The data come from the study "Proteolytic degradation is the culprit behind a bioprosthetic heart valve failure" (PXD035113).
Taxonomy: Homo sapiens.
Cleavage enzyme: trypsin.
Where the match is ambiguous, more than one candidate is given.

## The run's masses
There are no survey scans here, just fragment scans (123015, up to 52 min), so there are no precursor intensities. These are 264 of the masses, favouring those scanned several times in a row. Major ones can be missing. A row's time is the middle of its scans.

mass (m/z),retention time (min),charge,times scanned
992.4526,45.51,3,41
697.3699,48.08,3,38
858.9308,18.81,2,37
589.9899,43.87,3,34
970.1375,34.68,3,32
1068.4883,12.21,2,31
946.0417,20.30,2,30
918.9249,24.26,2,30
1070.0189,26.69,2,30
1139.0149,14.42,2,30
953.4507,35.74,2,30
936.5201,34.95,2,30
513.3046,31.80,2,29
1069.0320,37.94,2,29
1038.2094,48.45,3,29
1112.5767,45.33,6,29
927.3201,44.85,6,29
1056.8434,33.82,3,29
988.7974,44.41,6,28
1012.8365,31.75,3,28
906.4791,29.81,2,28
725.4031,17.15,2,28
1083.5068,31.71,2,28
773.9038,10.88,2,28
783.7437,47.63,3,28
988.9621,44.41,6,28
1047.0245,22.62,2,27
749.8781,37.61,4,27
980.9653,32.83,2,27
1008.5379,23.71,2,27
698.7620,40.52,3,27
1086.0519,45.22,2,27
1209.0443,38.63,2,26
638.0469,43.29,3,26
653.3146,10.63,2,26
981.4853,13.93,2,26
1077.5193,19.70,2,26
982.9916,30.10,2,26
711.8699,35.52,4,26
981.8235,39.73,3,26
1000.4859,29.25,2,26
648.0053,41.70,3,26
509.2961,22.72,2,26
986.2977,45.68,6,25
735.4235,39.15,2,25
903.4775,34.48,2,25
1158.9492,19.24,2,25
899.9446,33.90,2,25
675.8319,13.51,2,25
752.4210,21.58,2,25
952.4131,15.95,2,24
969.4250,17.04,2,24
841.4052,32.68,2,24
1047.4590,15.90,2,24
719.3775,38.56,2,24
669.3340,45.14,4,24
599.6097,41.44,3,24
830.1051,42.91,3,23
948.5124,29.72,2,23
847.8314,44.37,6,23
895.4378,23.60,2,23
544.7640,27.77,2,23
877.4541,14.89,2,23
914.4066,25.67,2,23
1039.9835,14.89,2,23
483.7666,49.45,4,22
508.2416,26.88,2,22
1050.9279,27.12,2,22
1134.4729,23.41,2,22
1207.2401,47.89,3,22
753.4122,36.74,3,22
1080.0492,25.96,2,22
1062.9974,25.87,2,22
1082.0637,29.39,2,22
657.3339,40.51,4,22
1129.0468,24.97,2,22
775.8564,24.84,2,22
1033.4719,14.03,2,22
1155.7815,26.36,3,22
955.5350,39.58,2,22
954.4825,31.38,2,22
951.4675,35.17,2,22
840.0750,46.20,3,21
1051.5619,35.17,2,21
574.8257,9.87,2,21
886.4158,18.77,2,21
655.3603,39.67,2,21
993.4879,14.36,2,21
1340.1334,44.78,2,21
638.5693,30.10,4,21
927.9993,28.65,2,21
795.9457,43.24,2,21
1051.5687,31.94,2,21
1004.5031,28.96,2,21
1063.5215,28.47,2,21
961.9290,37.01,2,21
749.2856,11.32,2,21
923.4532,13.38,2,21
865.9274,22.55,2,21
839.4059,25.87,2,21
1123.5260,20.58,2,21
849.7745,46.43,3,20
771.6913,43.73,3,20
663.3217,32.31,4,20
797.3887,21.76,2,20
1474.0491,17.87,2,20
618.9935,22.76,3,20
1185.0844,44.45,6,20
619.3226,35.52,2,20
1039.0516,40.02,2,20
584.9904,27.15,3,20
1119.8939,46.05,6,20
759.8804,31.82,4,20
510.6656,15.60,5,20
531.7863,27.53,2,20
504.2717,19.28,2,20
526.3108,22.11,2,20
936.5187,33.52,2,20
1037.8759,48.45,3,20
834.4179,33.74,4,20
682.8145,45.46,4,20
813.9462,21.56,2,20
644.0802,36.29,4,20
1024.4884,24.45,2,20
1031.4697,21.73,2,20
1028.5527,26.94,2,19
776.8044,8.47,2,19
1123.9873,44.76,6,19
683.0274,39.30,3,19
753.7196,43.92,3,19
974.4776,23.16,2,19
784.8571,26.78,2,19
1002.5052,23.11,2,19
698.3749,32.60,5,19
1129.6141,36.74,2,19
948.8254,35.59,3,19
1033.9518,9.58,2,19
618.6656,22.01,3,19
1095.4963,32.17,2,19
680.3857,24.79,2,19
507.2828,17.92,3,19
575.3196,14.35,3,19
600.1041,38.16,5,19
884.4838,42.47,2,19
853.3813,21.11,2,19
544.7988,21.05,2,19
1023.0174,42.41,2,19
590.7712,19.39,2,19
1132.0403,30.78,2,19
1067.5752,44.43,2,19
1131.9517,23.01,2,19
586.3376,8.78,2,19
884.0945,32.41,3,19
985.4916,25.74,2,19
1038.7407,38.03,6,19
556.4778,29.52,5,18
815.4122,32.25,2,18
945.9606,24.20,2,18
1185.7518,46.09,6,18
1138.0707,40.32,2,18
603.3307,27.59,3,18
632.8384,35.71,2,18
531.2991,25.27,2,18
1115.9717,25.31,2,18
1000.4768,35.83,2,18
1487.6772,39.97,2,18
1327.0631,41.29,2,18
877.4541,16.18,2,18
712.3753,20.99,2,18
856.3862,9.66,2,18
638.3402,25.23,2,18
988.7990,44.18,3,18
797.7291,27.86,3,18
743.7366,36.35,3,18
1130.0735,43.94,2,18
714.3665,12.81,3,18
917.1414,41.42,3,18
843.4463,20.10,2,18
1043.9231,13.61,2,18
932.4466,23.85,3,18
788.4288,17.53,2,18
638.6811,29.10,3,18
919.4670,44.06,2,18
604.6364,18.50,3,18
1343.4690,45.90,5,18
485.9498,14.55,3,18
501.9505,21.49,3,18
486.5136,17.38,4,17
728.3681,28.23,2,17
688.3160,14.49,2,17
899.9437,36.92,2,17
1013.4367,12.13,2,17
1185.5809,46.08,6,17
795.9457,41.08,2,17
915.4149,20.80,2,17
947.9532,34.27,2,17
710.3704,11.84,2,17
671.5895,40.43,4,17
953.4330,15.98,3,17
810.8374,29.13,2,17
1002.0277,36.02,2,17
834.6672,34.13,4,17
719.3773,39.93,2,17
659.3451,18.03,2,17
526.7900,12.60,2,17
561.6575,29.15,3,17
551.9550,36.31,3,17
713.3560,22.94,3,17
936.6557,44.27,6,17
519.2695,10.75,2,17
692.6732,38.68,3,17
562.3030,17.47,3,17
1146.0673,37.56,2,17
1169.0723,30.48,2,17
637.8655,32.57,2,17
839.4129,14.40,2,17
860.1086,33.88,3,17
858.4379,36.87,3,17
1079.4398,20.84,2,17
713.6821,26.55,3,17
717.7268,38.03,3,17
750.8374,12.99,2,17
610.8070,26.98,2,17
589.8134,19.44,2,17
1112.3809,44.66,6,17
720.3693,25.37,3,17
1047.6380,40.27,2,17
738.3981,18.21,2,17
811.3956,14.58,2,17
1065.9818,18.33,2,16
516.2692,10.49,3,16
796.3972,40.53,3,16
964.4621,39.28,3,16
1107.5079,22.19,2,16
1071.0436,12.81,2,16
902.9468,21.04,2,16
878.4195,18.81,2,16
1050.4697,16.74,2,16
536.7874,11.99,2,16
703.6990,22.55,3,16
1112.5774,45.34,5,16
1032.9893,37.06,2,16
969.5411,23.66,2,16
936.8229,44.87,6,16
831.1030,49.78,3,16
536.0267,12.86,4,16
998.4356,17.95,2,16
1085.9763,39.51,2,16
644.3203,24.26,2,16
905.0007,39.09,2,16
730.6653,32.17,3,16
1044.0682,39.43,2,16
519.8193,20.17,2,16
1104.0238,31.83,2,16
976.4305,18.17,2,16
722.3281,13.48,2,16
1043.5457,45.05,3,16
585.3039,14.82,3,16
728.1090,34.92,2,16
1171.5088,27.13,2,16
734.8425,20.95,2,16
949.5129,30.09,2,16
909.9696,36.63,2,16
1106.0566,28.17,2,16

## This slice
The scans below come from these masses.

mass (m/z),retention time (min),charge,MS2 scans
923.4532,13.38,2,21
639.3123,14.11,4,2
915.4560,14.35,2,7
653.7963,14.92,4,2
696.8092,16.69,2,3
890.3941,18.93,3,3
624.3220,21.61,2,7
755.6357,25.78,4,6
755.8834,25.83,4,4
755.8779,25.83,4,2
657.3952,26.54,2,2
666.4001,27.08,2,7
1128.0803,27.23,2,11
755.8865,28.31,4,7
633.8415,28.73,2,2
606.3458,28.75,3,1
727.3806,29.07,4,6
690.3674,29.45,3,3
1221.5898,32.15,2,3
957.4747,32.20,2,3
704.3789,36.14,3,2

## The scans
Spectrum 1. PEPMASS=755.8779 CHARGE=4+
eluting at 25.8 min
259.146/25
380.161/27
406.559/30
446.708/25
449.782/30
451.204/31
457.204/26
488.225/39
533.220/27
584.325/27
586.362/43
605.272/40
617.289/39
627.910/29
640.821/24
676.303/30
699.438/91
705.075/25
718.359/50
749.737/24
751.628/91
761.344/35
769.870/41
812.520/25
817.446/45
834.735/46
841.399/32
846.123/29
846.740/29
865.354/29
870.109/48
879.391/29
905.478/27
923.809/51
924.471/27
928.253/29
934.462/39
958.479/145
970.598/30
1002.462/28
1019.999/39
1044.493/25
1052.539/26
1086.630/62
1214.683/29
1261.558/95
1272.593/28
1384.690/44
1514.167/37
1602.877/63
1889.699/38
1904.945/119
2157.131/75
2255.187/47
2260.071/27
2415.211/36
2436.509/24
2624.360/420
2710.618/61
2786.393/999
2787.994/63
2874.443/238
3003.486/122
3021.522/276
Proposed peptide: FSYSSGHVHLSSEN[Deamidated]KFQNSAILTIQPK 0.35; alternatively FSYSSGHVHLSSENKFQN[Deamidated]SAILTIQPK 0.30; alternatively FSYSSGHVHLSSENKFQ[Deamidated]NSAILTIQPK 0.10
The doubt is over which residue is modified.
Fragment assignments, taking the likeliest candidate:
380.161,b3-H2O
586.362,y5
699.438,y6
751.628,p-NH3(4+)
812.520,y7
846.123,y23(3+)
958.479,y26(3+)
970.598,y9
1002.462,b9
1384.690,y25-H2O(2+)
1602.877,y14
2255.187,y20
2786.393,y25
2874.443,b26

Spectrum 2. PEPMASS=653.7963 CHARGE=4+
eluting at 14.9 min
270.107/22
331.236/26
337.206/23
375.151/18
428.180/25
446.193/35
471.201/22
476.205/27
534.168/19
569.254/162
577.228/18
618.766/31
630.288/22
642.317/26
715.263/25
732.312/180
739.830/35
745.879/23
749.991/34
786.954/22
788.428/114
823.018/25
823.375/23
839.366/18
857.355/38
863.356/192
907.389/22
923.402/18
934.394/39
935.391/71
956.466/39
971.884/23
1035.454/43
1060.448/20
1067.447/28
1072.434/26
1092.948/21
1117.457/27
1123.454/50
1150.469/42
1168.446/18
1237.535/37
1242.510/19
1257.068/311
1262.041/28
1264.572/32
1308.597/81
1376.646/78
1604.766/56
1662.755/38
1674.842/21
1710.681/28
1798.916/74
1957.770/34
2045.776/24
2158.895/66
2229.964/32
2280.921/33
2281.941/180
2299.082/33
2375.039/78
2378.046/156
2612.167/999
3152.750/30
Proposed peptide: VHKEC[Carbamidomethyl]C[Carbamidomethyl]HGDLLEC[Carbamidomethyl]ADDRADLAK 0.90
Fragment assignments:
331.236,y3
337.206,y6(2+)
375.151,b9(3+)
476.205,b7(2+)
618.766,b10(2+)
739.830,b12(2+)
749.991,y19(3+)
788.428,y7
956.466,y9-H2O
1123.454,b9
1257.068,y21(2+)
1376.646,y12
1604.766,y14
2229.964,y19-H2O
2281.941,b19
2612.167,p

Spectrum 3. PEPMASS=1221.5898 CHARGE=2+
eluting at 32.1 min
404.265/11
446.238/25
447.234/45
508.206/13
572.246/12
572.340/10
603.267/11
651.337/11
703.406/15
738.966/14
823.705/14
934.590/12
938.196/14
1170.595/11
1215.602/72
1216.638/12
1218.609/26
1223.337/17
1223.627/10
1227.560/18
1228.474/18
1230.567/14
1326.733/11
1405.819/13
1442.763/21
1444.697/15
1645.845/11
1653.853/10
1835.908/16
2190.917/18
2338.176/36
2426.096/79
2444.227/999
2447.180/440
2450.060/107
Proposed peptide: FSDASYQ[Deamidated]SINIPVTQNMVPSSR 0.35; alternatively FSDASYQSINIPVTQNMVPSSR as its M+1 isotope 0.10; alternatively FSDASYQSIN[Deamidated]IPVTQNMVPSSR 0.10
Fragment assignments, taking the likeliest candidate:
446.238,y4
508.206,b5
1227.560,b11

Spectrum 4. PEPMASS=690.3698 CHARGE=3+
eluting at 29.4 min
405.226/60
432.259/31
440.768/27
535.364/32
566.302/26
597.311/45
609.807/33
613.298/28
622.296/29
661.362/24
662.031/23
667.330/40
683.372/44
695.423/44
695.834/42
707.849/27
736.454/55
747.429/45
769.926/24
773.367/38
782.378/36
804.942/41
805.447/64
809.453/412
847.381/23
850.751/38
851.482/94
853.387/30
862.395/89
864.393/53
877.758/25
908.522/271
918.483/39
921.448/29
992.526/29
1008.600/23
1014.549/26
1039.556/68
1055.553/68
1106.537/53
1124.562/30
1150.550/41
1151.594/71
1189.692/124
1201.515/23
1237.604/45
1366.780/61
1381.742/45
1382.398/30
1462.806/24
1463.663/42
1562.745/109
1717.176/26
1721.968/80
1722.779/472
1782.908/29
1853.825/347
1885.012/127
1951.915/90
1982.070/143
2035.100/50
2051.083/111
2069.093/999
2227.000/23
Proposed peptide: SPYIDKITHYN[Deamidated]YLILSK 0.99
Fragment assignments:
609.807,b10(2+)
661.362,y16(3+)
667.330,b11(2+)
683.372,y11(2+)
736.454,y6
747.429,y12(2+)
804.942,y13(2+)
805.447,y13(2+) M+1
851.482,y7
918.483,b8
1014.549,y8
1055.553,b9
1151.594,y9
1721.968,y14
1885.012,y15
1982.070,y16
2069.093,p

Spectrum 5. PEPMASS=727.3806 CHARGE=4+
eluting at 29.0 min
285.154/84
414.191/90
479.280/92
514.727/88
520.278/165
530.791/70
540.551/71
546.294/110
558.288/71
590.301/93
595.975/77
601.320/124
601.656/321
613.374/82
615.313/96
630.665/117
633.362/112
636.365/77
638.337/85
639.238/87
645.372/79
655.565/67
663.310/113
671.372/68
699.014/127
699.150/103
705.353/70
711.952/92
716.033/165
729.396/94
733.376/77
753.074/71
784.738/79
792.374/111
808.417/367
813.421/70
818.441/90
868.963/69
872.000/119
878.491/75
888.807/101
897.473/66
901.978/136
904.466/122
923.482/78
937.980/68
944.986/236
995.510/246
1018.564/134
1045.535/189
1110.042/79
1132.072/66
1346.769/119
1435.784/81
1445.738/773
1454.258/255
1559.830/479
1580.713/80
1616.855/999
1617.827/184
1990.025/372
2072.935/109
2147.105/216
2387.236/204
Proposed peptide: DKYILQGVTSWGLGC[Carbamidomethyl]ARPNKPGVYAR 0.90
Fragment assignments:
285.154,internal QGV
520.278,b4
601.320,y16(3+)
633.362,b5
716.033,y20(3+)
808.417,y15(2+)
818.441,b7
944.986,y17(2+)
995.510,y18(2+)
1018.564,b9
1445.738,y13
1990.025,y18
2387.236,y22

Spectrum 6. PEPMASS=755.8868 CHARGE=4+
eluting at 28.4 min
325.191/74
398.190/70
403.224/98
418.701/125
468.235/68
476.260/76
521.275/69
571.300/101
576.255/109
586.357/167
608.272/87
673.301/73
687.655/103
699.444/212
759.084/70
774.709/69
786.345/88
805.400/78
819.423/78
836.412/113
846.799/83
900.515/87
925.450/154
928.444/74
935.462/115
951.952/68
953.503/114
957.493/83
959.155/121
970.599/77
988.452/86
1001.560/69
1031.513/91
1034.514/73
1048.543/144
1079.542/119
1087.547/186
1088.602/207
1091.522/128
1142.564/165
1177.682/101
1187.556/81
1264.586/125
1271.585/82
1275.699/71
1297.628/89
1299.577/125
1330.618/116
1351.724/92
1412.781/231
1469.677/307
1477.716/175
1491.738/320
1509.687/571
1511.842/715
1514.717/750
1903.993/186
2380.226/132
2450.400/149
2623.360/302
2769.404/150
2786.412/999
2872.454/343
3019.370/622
Proposed peptide: FSYSSGHVHLSSEN[Deamidated]KFQNSAILTIQPK 0.20; alternatively FSYSSGHVHLSSENKFQN[Deamidated]SAILTIQPK 0.20; alternatively FSYSSGHVHLSSENKFQ[Deamidated]NSAILTIQPK 0.10; alternatively FSYSSGHVHLSSENKFQNSAILTIQPK as its M+1 isotope 0.05
Fragment assignments, taking the likeliest candidate:
586.357,y5
699.444,y6
774.709,b21(3+)
953.503,y17(2+)
970.599,y9
1271.585,b12-H2O
2623.360,y24
2769.404,y25-NH3
2786.412,y25

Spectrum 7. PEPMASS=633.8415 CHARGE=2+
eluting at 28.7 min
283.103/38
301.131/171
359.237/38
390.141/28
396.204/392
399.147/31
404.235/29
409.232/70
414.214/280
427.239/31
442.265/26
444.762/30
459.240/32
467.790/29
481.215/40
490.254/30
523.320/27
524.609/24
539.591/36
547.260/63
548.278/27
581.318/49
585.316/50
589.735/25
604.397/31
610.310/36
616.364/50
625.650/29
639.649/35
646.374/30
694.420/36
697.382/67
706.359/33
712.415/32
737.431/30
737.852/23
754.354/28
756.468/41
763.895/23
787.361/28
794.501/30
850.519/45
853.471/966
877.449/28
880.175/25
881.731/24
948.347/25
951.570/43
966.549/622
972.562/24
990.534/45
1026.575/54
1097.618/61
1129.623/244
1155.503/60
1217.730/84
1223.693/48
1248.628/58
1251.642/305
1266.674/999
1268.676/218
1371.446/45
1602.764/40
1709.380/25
Proposed peptide: HYLPFSLPHR 0.55
Fragment assignments:
301.131,b2
396.204,b3-H2O
409.232,y3
414.214,b3
427.239,y7(2+)
853.471,y7
966.549,y8
1129.623,y9
1266.674,p

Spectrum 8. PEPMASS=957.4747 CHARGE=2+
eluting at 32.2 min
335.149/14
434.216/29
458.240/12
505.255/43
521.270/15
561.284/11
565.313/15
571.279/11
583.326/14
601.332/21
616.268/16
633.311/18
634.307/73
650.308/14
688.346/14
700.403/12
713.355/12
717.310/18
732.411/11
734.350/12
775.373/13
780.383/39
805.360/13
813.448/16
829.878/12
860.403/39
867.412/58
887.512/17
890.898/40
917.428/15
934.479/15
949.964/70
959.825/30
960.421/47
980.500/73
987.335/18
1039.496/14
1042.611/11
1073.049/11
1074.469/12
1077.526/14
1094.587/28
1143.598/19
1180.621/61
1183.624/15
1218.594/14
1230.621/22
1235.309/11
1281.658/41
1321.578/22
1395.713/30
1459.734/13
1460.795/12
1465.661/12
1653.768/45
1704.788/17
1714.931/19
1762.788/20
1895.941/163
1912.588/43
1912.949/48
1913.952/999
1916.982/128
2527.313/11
Proposed peptide: LGYNANTSILSFQAVC[Carbamidomethyl]R 0.90
Fragment assignments:
335.149,y2
434.216,y3
505.255,y4
616.268,b6-NH3
633.311,b6
717.310,b7-NH3
734.350,b7
780.383,y6
867.412,y7
917.428,b9-NH3
934.479,b9
980.500,y8
1180.621,y10
1281.658,b12
1395.713,y12
1913.952,p

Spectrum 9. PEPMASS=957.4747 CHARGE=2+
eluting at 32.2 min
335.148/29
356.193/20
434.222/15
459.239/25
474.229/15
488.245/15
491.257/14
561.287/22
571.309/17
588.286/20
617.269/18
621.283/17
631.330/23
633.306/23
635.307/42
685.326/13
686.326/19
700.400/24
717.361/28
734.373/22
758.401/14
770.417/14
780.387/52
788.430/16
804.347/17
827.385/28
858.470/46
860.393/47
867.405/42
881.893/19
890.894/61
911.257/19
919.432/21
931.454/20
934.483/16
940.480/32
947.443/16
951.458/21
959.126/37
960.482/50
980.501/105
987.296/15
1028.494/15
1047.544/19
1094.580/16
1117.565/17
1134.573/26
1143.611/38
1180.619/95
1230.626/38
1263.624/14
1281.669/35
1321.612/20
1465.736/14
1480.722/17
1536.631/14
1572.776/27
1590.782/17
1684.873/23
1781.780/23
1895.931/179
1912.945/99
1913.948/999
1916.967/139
The same precursor as scan 8 and at about the same time. Shared peaks include that scan's b6, b12, y2, y3, y6, y7, y8 and y10.
Proposed peptide: LGYNANTSILSFQAVC[Carbamidomethyl]R 0.90
Fragment assignments:
335.148,y2
434.222,y3
633.306,b6
780.387,y6
804.347,b8-NH3
867.405,y7
980.501,y8
1047.544,b10
1117.565,b11-NH3
1134.573,b11
1180.619,y10
1263.624,b12-H2O
1281.669,b12
1480.722,b14
1913.948,p

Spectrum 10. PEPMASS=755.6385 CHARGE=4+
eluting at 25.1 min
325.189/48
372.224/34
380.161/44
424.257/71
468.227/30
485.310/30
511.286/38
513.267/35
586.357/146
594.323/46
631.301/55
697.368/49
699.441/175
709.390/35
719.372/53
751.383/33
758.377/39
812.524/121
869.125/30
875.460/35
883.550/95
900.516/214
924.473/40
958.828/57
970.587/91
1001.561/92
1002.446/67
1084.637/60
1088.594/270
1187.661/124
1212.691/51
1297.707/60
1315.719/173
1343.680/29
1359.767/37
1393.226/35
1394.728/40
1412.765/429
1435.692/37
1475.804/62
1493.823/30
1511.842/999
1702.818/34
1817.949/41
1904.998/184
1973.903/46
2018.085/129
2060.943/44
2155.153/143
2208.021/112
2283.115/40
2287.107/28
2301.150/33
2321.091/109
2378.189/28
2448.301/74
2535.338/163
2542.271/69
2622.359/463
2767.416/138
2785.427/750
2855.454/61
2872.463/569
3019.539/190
Proposed peptide: FSYSSGHVHLSSENKFQNSAILTIQPK 0.99
Fragment assignments:
372.224,y3
380.161,b3-H2O
485.310,y4
586.357,y5
699.441,y6
751.383,p-NH3(4+)
812.524,y7
883.550,y8
970.587,y9
1002.446,b9
1084.637,y10
1212.691,y11
1359.767,y12
1393.226,y25(2+)
1904.998,y17
2018.085,y18
2155.153,y19
2208.021,b20
2321.091,b21
2448.301,y22
2535.338,y23
2622.359,y24
2767.416,y25-H2O
2785.427,y25
2872.463,y26
3019.539,p
Probable co-eluting peptide: VPQVSTPTLVEVSR [z=2] - b3 325.189, b4 424.257, b5 511.286, b7 709.390, y8 900.516, y9 1001.561, y10 1088.594, y11 1187.661, y12 1315.719

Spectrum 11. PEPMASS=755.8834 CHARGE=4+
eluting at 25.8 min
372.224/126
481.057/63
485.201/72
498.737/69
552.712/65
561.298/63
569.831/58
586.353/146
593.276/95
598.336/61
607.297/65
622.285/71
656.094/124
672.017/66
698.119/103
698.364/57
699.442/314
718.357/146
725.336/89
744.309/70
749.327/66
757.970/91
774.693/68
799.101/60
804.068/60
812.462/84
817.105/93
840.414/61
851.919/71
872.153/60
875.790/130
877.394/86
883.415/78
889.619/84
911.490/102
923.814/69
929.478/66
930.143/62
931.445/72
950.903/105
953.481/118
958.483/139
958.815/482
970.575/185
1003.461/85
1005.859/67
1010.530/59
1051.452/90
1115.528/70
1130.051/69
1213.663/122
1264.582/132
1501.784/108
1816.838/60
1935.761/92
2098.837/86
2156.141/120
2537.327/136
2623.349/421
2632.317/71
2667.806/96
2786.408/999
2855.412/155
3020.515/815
Relative to scan 10, the neutral mass is about 0.98 Da heavier. Recurring here: that scan's y3, y5, y6 and y9. Shifted by that mass: that scan's y11 to 1213.663, y19 to 2156.141, y24 to 2623.349, y25 to 2786.408.
Proposed peptide: FSYSSGHVHLSSENKFQN[Deamidated]SAILTIQPK 0.55; alternatively FSYSSGHVHLSSENKFQ[Deamidated]NSAILTIQPK 0.35; alternatively FSYSSGHVHLSSEN[Deamidated]KFQNSAILTIQPK 0.05
The doubt is over which residue is modified.
Fragment assignments, taking the likeliest candidate:
372.224,y3
485.201,b4
586.353,y5
598.336,y11-H2O(2+)
699.442,y6
774.693,b21(3+)
817.105,y22(3+)
929.478,y25(3+)
953.481,y17(2+)
958.483,y26(3+)
958.815,b26(3+)
970.575,y9
1115.528,b10
1213.663,y11
2156.141,y19
2623.349,y24
2632.317,b24-NH3
2786.408,y25
2855.412,y26-H2O
3020.515,p

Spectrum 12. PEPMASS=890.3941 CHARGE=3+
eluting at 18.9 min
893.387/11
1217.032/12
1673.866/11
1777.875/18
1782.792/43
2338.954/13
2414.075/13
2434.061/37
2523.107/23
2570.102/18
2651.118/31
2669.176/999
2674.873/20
Proposed peptide: not identified

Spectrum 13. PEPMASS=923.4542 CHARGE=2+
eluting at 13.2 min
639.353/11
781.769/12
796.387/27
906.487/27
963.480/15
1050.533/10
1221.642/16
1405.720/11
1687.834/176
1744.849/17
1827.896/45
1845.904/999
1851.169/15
Proposed peptide: TGP[Oxidation]P[Oxidation]GPSGISGPP[Oxidation]GPP[Oxidation]GPAGK 0.15; alternatively TGPP[Oxidation]GP[Oxidation]SGISGPP[Oxidation]GPP[Oxidation]GPAGK 0.15
The doubt is over which residue is modified.
Fragment assignments, taking the likeliest candidate:
639.353,y7
796.387,b9
963.480,y11
1050.533,y12
1687.834,y19
1744.849,y20
1845.904,p

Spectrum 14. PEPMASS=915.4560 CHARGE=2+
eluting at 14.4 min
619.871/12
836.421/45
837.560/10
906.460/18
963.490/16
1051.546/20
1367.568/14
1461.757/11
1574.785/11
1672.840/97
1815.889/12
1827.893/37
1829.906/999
Proposed peptide: TGPP[Oxidation]GPSGISGPP[Oxidation]GPP[Oxidation]GPAGK 0.25
Fragment assignments:
836.421,y19(2+)
906.460,y10
963.490,y11
1574.785,y18
1829.906,p

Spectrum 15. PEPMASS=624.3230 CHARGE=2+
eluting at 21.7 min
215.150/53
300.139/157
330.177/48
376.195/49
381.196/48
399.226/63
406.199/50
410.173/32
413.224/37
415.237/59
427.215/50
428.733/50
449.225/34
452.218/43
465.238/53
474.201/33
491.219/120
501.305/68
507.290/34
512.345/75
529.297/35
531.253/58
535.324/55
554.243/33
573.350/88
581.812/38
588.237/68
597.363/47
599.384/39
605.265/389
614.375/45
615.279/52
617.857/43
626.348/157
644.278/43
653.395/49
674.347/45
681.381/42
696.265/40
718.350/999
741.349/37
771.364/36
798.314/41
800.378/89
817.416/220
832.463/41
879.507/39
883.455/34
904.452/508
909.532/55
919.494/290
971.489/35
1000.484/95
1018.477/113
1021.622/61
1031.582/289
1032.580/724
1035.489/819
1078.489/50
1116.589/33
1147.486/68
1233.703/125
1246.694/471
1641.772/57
Proposed peptide: VLMSVLNDNSR 0.99
Fragment assignments:
376.195,y3
413.224,b4-H2O
474.201,y4-NH3
491.219,y4
588.237,y5-NH3
605.265,y5
718.350,y6
817.416,y7
904.452,y8
1035.489,y9

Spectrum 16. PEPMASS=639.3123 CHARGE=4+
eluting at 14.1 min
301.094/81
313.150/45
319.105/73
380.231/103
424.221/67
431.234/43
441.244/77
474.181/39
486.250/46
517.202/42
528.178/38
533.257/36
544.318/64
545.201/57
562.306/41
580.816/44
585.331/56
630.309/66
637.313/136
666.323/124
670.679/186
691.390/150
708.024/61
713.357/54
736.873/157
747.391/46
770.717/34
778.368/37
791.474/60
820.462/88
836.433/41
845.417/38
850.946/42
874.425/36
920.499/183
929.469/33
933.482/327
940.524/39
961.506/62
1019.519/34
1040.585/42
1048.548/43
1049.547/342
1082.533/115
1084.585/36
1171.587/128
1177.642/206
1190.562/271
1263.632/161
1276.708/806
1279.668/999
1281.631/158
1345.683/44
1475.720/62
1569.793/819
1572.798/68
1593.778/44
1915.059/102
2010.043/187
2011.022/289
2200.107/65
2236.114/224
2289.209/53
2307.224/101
Proposed peptide: C[Carbamidomethyl]SAPEPSQKPPGKPC[Carbamidomethyl]PGLAYEQR 0.90
Fragment assignments:
301.094,b3-H2O
313.150,internal PSQ
319.105,b3
380.231,internal KPPG
441.244,internal PSQK
545.201,b5
630.309,b18(3+)
637.313,internal PPGKPC[Carbamidomethyl]
666.323,y5
670.679,y18(3+)
736.873,y13(2+)
836.433,y7
933.482,y8
1190.562,y10
1569.793,y14
2010.043,y18
2236.114,y20

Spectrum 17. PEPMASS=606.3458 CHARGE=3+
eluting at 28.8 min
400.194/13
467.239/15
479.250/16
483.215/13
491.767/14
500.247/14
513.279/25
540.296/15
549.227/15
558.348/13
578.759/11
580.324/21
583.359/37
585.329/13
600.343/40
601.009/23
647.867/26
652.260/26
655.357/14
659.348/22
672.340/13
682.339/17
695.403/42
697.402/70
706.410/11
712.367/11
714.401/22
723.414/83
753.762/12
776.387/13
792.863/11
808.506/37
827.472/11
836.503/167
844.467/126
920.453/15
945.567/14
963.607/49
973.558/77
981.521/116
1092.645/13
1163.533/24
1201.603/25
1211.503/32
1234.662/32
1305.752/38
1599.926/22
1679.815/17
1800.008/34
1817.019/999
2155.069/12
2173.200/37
Proposed peptide: RNEIPLIHFNTPIPR 0.99
Fragment assignments:
400.194,b3
513.279,b4
583.359,y5
600.343,p-H2O(3+)
659.348,b11-H2O(2+)
697.402,y6
723.414,b6
808.506,a7
836.503,b7
844.467,y7
945.567,a8
973.558,b8
981.521,y8
1234.662,b10
1817.019,p

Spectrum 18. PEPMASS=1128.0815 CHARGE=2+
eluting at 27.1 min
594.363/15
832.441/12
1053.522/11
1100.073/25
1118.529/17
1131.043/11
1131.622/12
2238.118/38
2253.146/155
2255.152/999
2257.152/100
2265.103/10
Proposed peptide: VPVAVQGED[Carbamidomethyl]TVQSLTQGDGVAK 0.15; alternatively VPVAVQGE[Carbamidomethyl]DTVQSLTQGDGVAK 0.15
The doubt is over which residue is modified.
Fragment assignments, taking the likeliest candidate:
594.363,b6
1053.522,b10
2255.152,p

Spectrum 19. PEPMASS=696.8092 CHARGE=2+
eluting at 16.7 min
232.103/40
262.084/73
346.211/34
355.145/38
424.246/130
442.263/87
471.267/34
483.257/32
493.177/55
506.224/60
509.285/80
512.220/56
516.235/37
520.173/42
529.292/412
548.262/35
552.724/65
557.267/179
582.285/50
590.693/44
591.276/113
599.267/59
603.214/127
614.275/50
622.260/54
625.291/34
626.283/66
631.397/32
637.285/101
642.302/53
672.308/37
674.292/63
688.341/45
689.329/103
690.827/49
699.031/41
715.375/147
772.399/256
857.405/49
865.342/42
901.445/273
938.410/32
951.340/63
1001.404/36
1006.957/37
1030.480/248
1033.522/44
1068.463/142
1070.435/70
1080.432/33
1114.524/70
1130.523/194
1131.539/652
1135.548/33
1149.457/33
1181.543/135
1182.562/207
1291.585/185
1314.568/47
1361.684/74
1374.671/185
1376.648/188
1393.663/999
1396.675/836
Proposed peptide: TC[Carbamidomethyl]TEEGWSPTPK 0.99
Fragment assignments:
262.084,b2
442.263,y4
520.173,internal C[Carbamidomethyl]TEE
529.292,y5
557.267,y10-H2O(2+)
603.214,b5-H2O
637.285,y11-H2O(2+)
715.375,y6
772.399,y7
901.445,y8
951.340,b8
1030.480,y9
1114.524,y10-NH3
1131.539,y10
1149.457,b10
1291.585,y11

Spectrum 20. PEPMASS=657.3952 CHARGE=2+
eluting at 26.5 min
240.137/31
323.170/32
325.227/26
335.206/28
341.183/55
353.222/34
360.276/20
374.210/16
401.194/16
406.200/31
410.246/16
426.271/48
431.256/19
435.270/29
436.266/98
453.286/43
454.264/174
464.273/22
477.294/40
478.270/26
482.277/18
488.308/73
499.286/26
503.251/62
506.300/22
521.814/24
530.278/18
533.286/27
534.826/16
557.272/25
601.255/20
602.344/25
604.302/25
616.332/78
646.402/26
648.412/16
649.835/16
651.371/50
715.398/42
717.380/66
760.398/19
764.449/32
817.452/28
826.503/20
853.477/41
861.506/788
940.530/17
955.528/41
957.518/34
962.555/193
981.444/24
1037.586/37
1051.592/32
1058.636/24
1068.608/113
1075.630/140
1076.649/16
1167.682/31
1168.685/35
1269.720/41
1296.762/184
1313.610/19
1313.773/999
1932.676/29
Proposed peptide: unassigned

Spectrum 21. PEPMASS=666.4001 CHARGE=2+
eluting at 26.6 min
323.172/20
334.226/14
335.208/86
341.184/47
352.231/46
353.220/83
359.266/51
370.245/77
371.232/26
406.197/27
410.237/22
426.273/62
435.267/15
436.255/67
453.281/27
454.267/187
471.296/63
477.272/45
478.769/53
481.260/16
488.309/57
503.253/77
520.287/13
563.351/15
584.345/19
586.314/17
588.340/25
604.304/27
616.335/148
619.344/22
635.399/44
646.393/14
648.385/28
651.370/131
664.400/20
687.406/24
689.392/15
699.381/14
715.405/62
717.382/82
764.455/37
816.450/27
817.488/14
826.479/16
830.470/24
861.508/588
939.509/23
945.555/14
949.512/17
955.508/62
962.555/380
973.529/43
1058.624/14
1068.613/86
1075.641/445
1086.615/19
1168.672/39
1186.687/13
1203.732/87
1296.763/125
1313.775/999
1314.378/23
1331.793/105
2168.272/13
Proposed peptide: QKLTPLYELVK 0.99
Fragment assignments:
352.231,b3-H2O
353.220,b3-NH3
359.266,y3
370.245,b3
406.197,internal LYE
453.281,b4-H2O
454.267,b4-NH3
471.296,b4
488.309,y4
503.253,internal PLYE
584.345,b10-H2O(2+)
616.335,internal PLYEL
651.370,y5
664.400,b6-NH3
715.405,internal PLYELV
764.455,y6
826.479,b7-H2O
861.508,y7
962.555,y8
973.529,b8
1058.624,y9-NH3
1068.613,b9-H2O
1075.641,y9
1086.615,b9
1168.672,b10-NH3
1203.732,y10
1331.793,p

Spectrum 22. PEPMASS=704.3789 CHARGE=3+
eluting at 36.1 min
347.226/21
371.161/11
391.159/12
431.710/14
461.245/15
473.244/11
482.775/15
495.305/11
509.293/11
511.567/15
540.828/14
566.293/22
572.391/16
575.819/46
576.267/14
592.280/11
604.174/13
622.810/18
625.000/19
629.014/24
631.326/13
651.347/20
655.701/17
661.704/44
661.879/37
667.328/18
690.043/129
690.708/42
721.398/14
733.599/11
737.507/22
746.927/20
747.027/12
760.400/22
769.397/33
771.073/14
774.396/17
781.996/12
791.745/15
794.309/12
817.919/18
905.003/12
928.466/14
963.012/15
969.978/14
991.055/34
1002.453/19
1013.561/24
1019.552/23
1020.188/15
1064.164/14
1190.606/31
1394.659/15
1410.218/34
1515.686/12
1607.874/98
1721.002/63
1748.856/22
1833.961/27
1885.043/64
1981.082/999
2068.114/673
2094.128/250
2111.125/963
Proposed peptide: [Carbamyl]-SPYIDKITHYNYLILSK 0.85
Fragment assignments:
347.226,y3
391.159,b3
575.819,y9(2+)
622.810,b10-NH3(2+)
631.326,b10(2+)
746.927,y12(2+)
991.055,y16(2+)
1013.561,y8
1607.874,y13
1981.082,y16

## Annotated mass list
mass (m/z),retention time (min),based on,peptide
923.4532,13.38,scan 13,TGP[Oxidation]P[Oxidation]GPSGISGPP[Oxidation]GPP[Oxidation]GPAGK (only a guess)
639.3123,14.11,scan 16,C[Carbamidomethyl]SAPEPSQKPPGKPC[Carbamidomethyl]PGLAYEQR
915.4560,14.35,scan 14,TGPP[Oxidation]GPSGISGPP[Oxidation]GPP[Oxidation]GPAGK (only a guess)
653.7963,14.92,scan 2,VHKEC[Carbamidomethyl]C[Carbamidomethyl]HGDLLEC[Carbamidomethyl]ADDRADLAK
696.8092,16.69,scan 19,TC[Carbamidomethyl]TEEGWSPTPK
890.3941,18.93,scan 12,unassigned
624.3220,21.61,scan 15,VLMSVLNDNSR
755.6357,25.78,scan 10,FSYSSGHVHLSSENKFQNSAILTIQPK
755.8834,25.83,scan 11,FSYSSGHVHLSSENKFQN[Deamidated]SAILTIQPK (site uncertain)
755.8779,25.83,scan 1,FSYSSGHVHLSSEN[Deamidated]KFQNSAILTIQPK (only a guess)
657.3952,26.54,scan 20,unassigned
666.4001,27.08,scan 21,QKLTPLYELVK
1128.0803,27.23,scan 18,VPVAVQGED[Carbamidomethyl]TVQSLTQGDGVAK (only a guess)
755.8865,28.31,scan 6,FSYSSGHVHLSSEN[Deamidated]KFQNSAILTIQPK (only a guess)
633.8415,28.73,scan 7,HYLPFSLPHR (uncertain)
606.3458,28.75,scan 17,RNEIPLIHFNTPIPR
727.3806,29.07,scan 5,DKYILQGVTSWGLGC[Carbamidomethyl]ARPNKPGVYAR
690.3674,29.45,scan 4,SPYIDKITHYN[Deamidated]YLILSK
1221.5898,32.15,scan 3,FSDASYQ[Deamidated]SINIPVTQNMVPSSR (only a guess)
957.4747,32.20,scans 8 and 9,LGYNANTSILSFQAVC[Carbamidomethyl]R
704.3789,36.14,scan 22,[Carbamyl]-SPYIDKITHYNYLILSK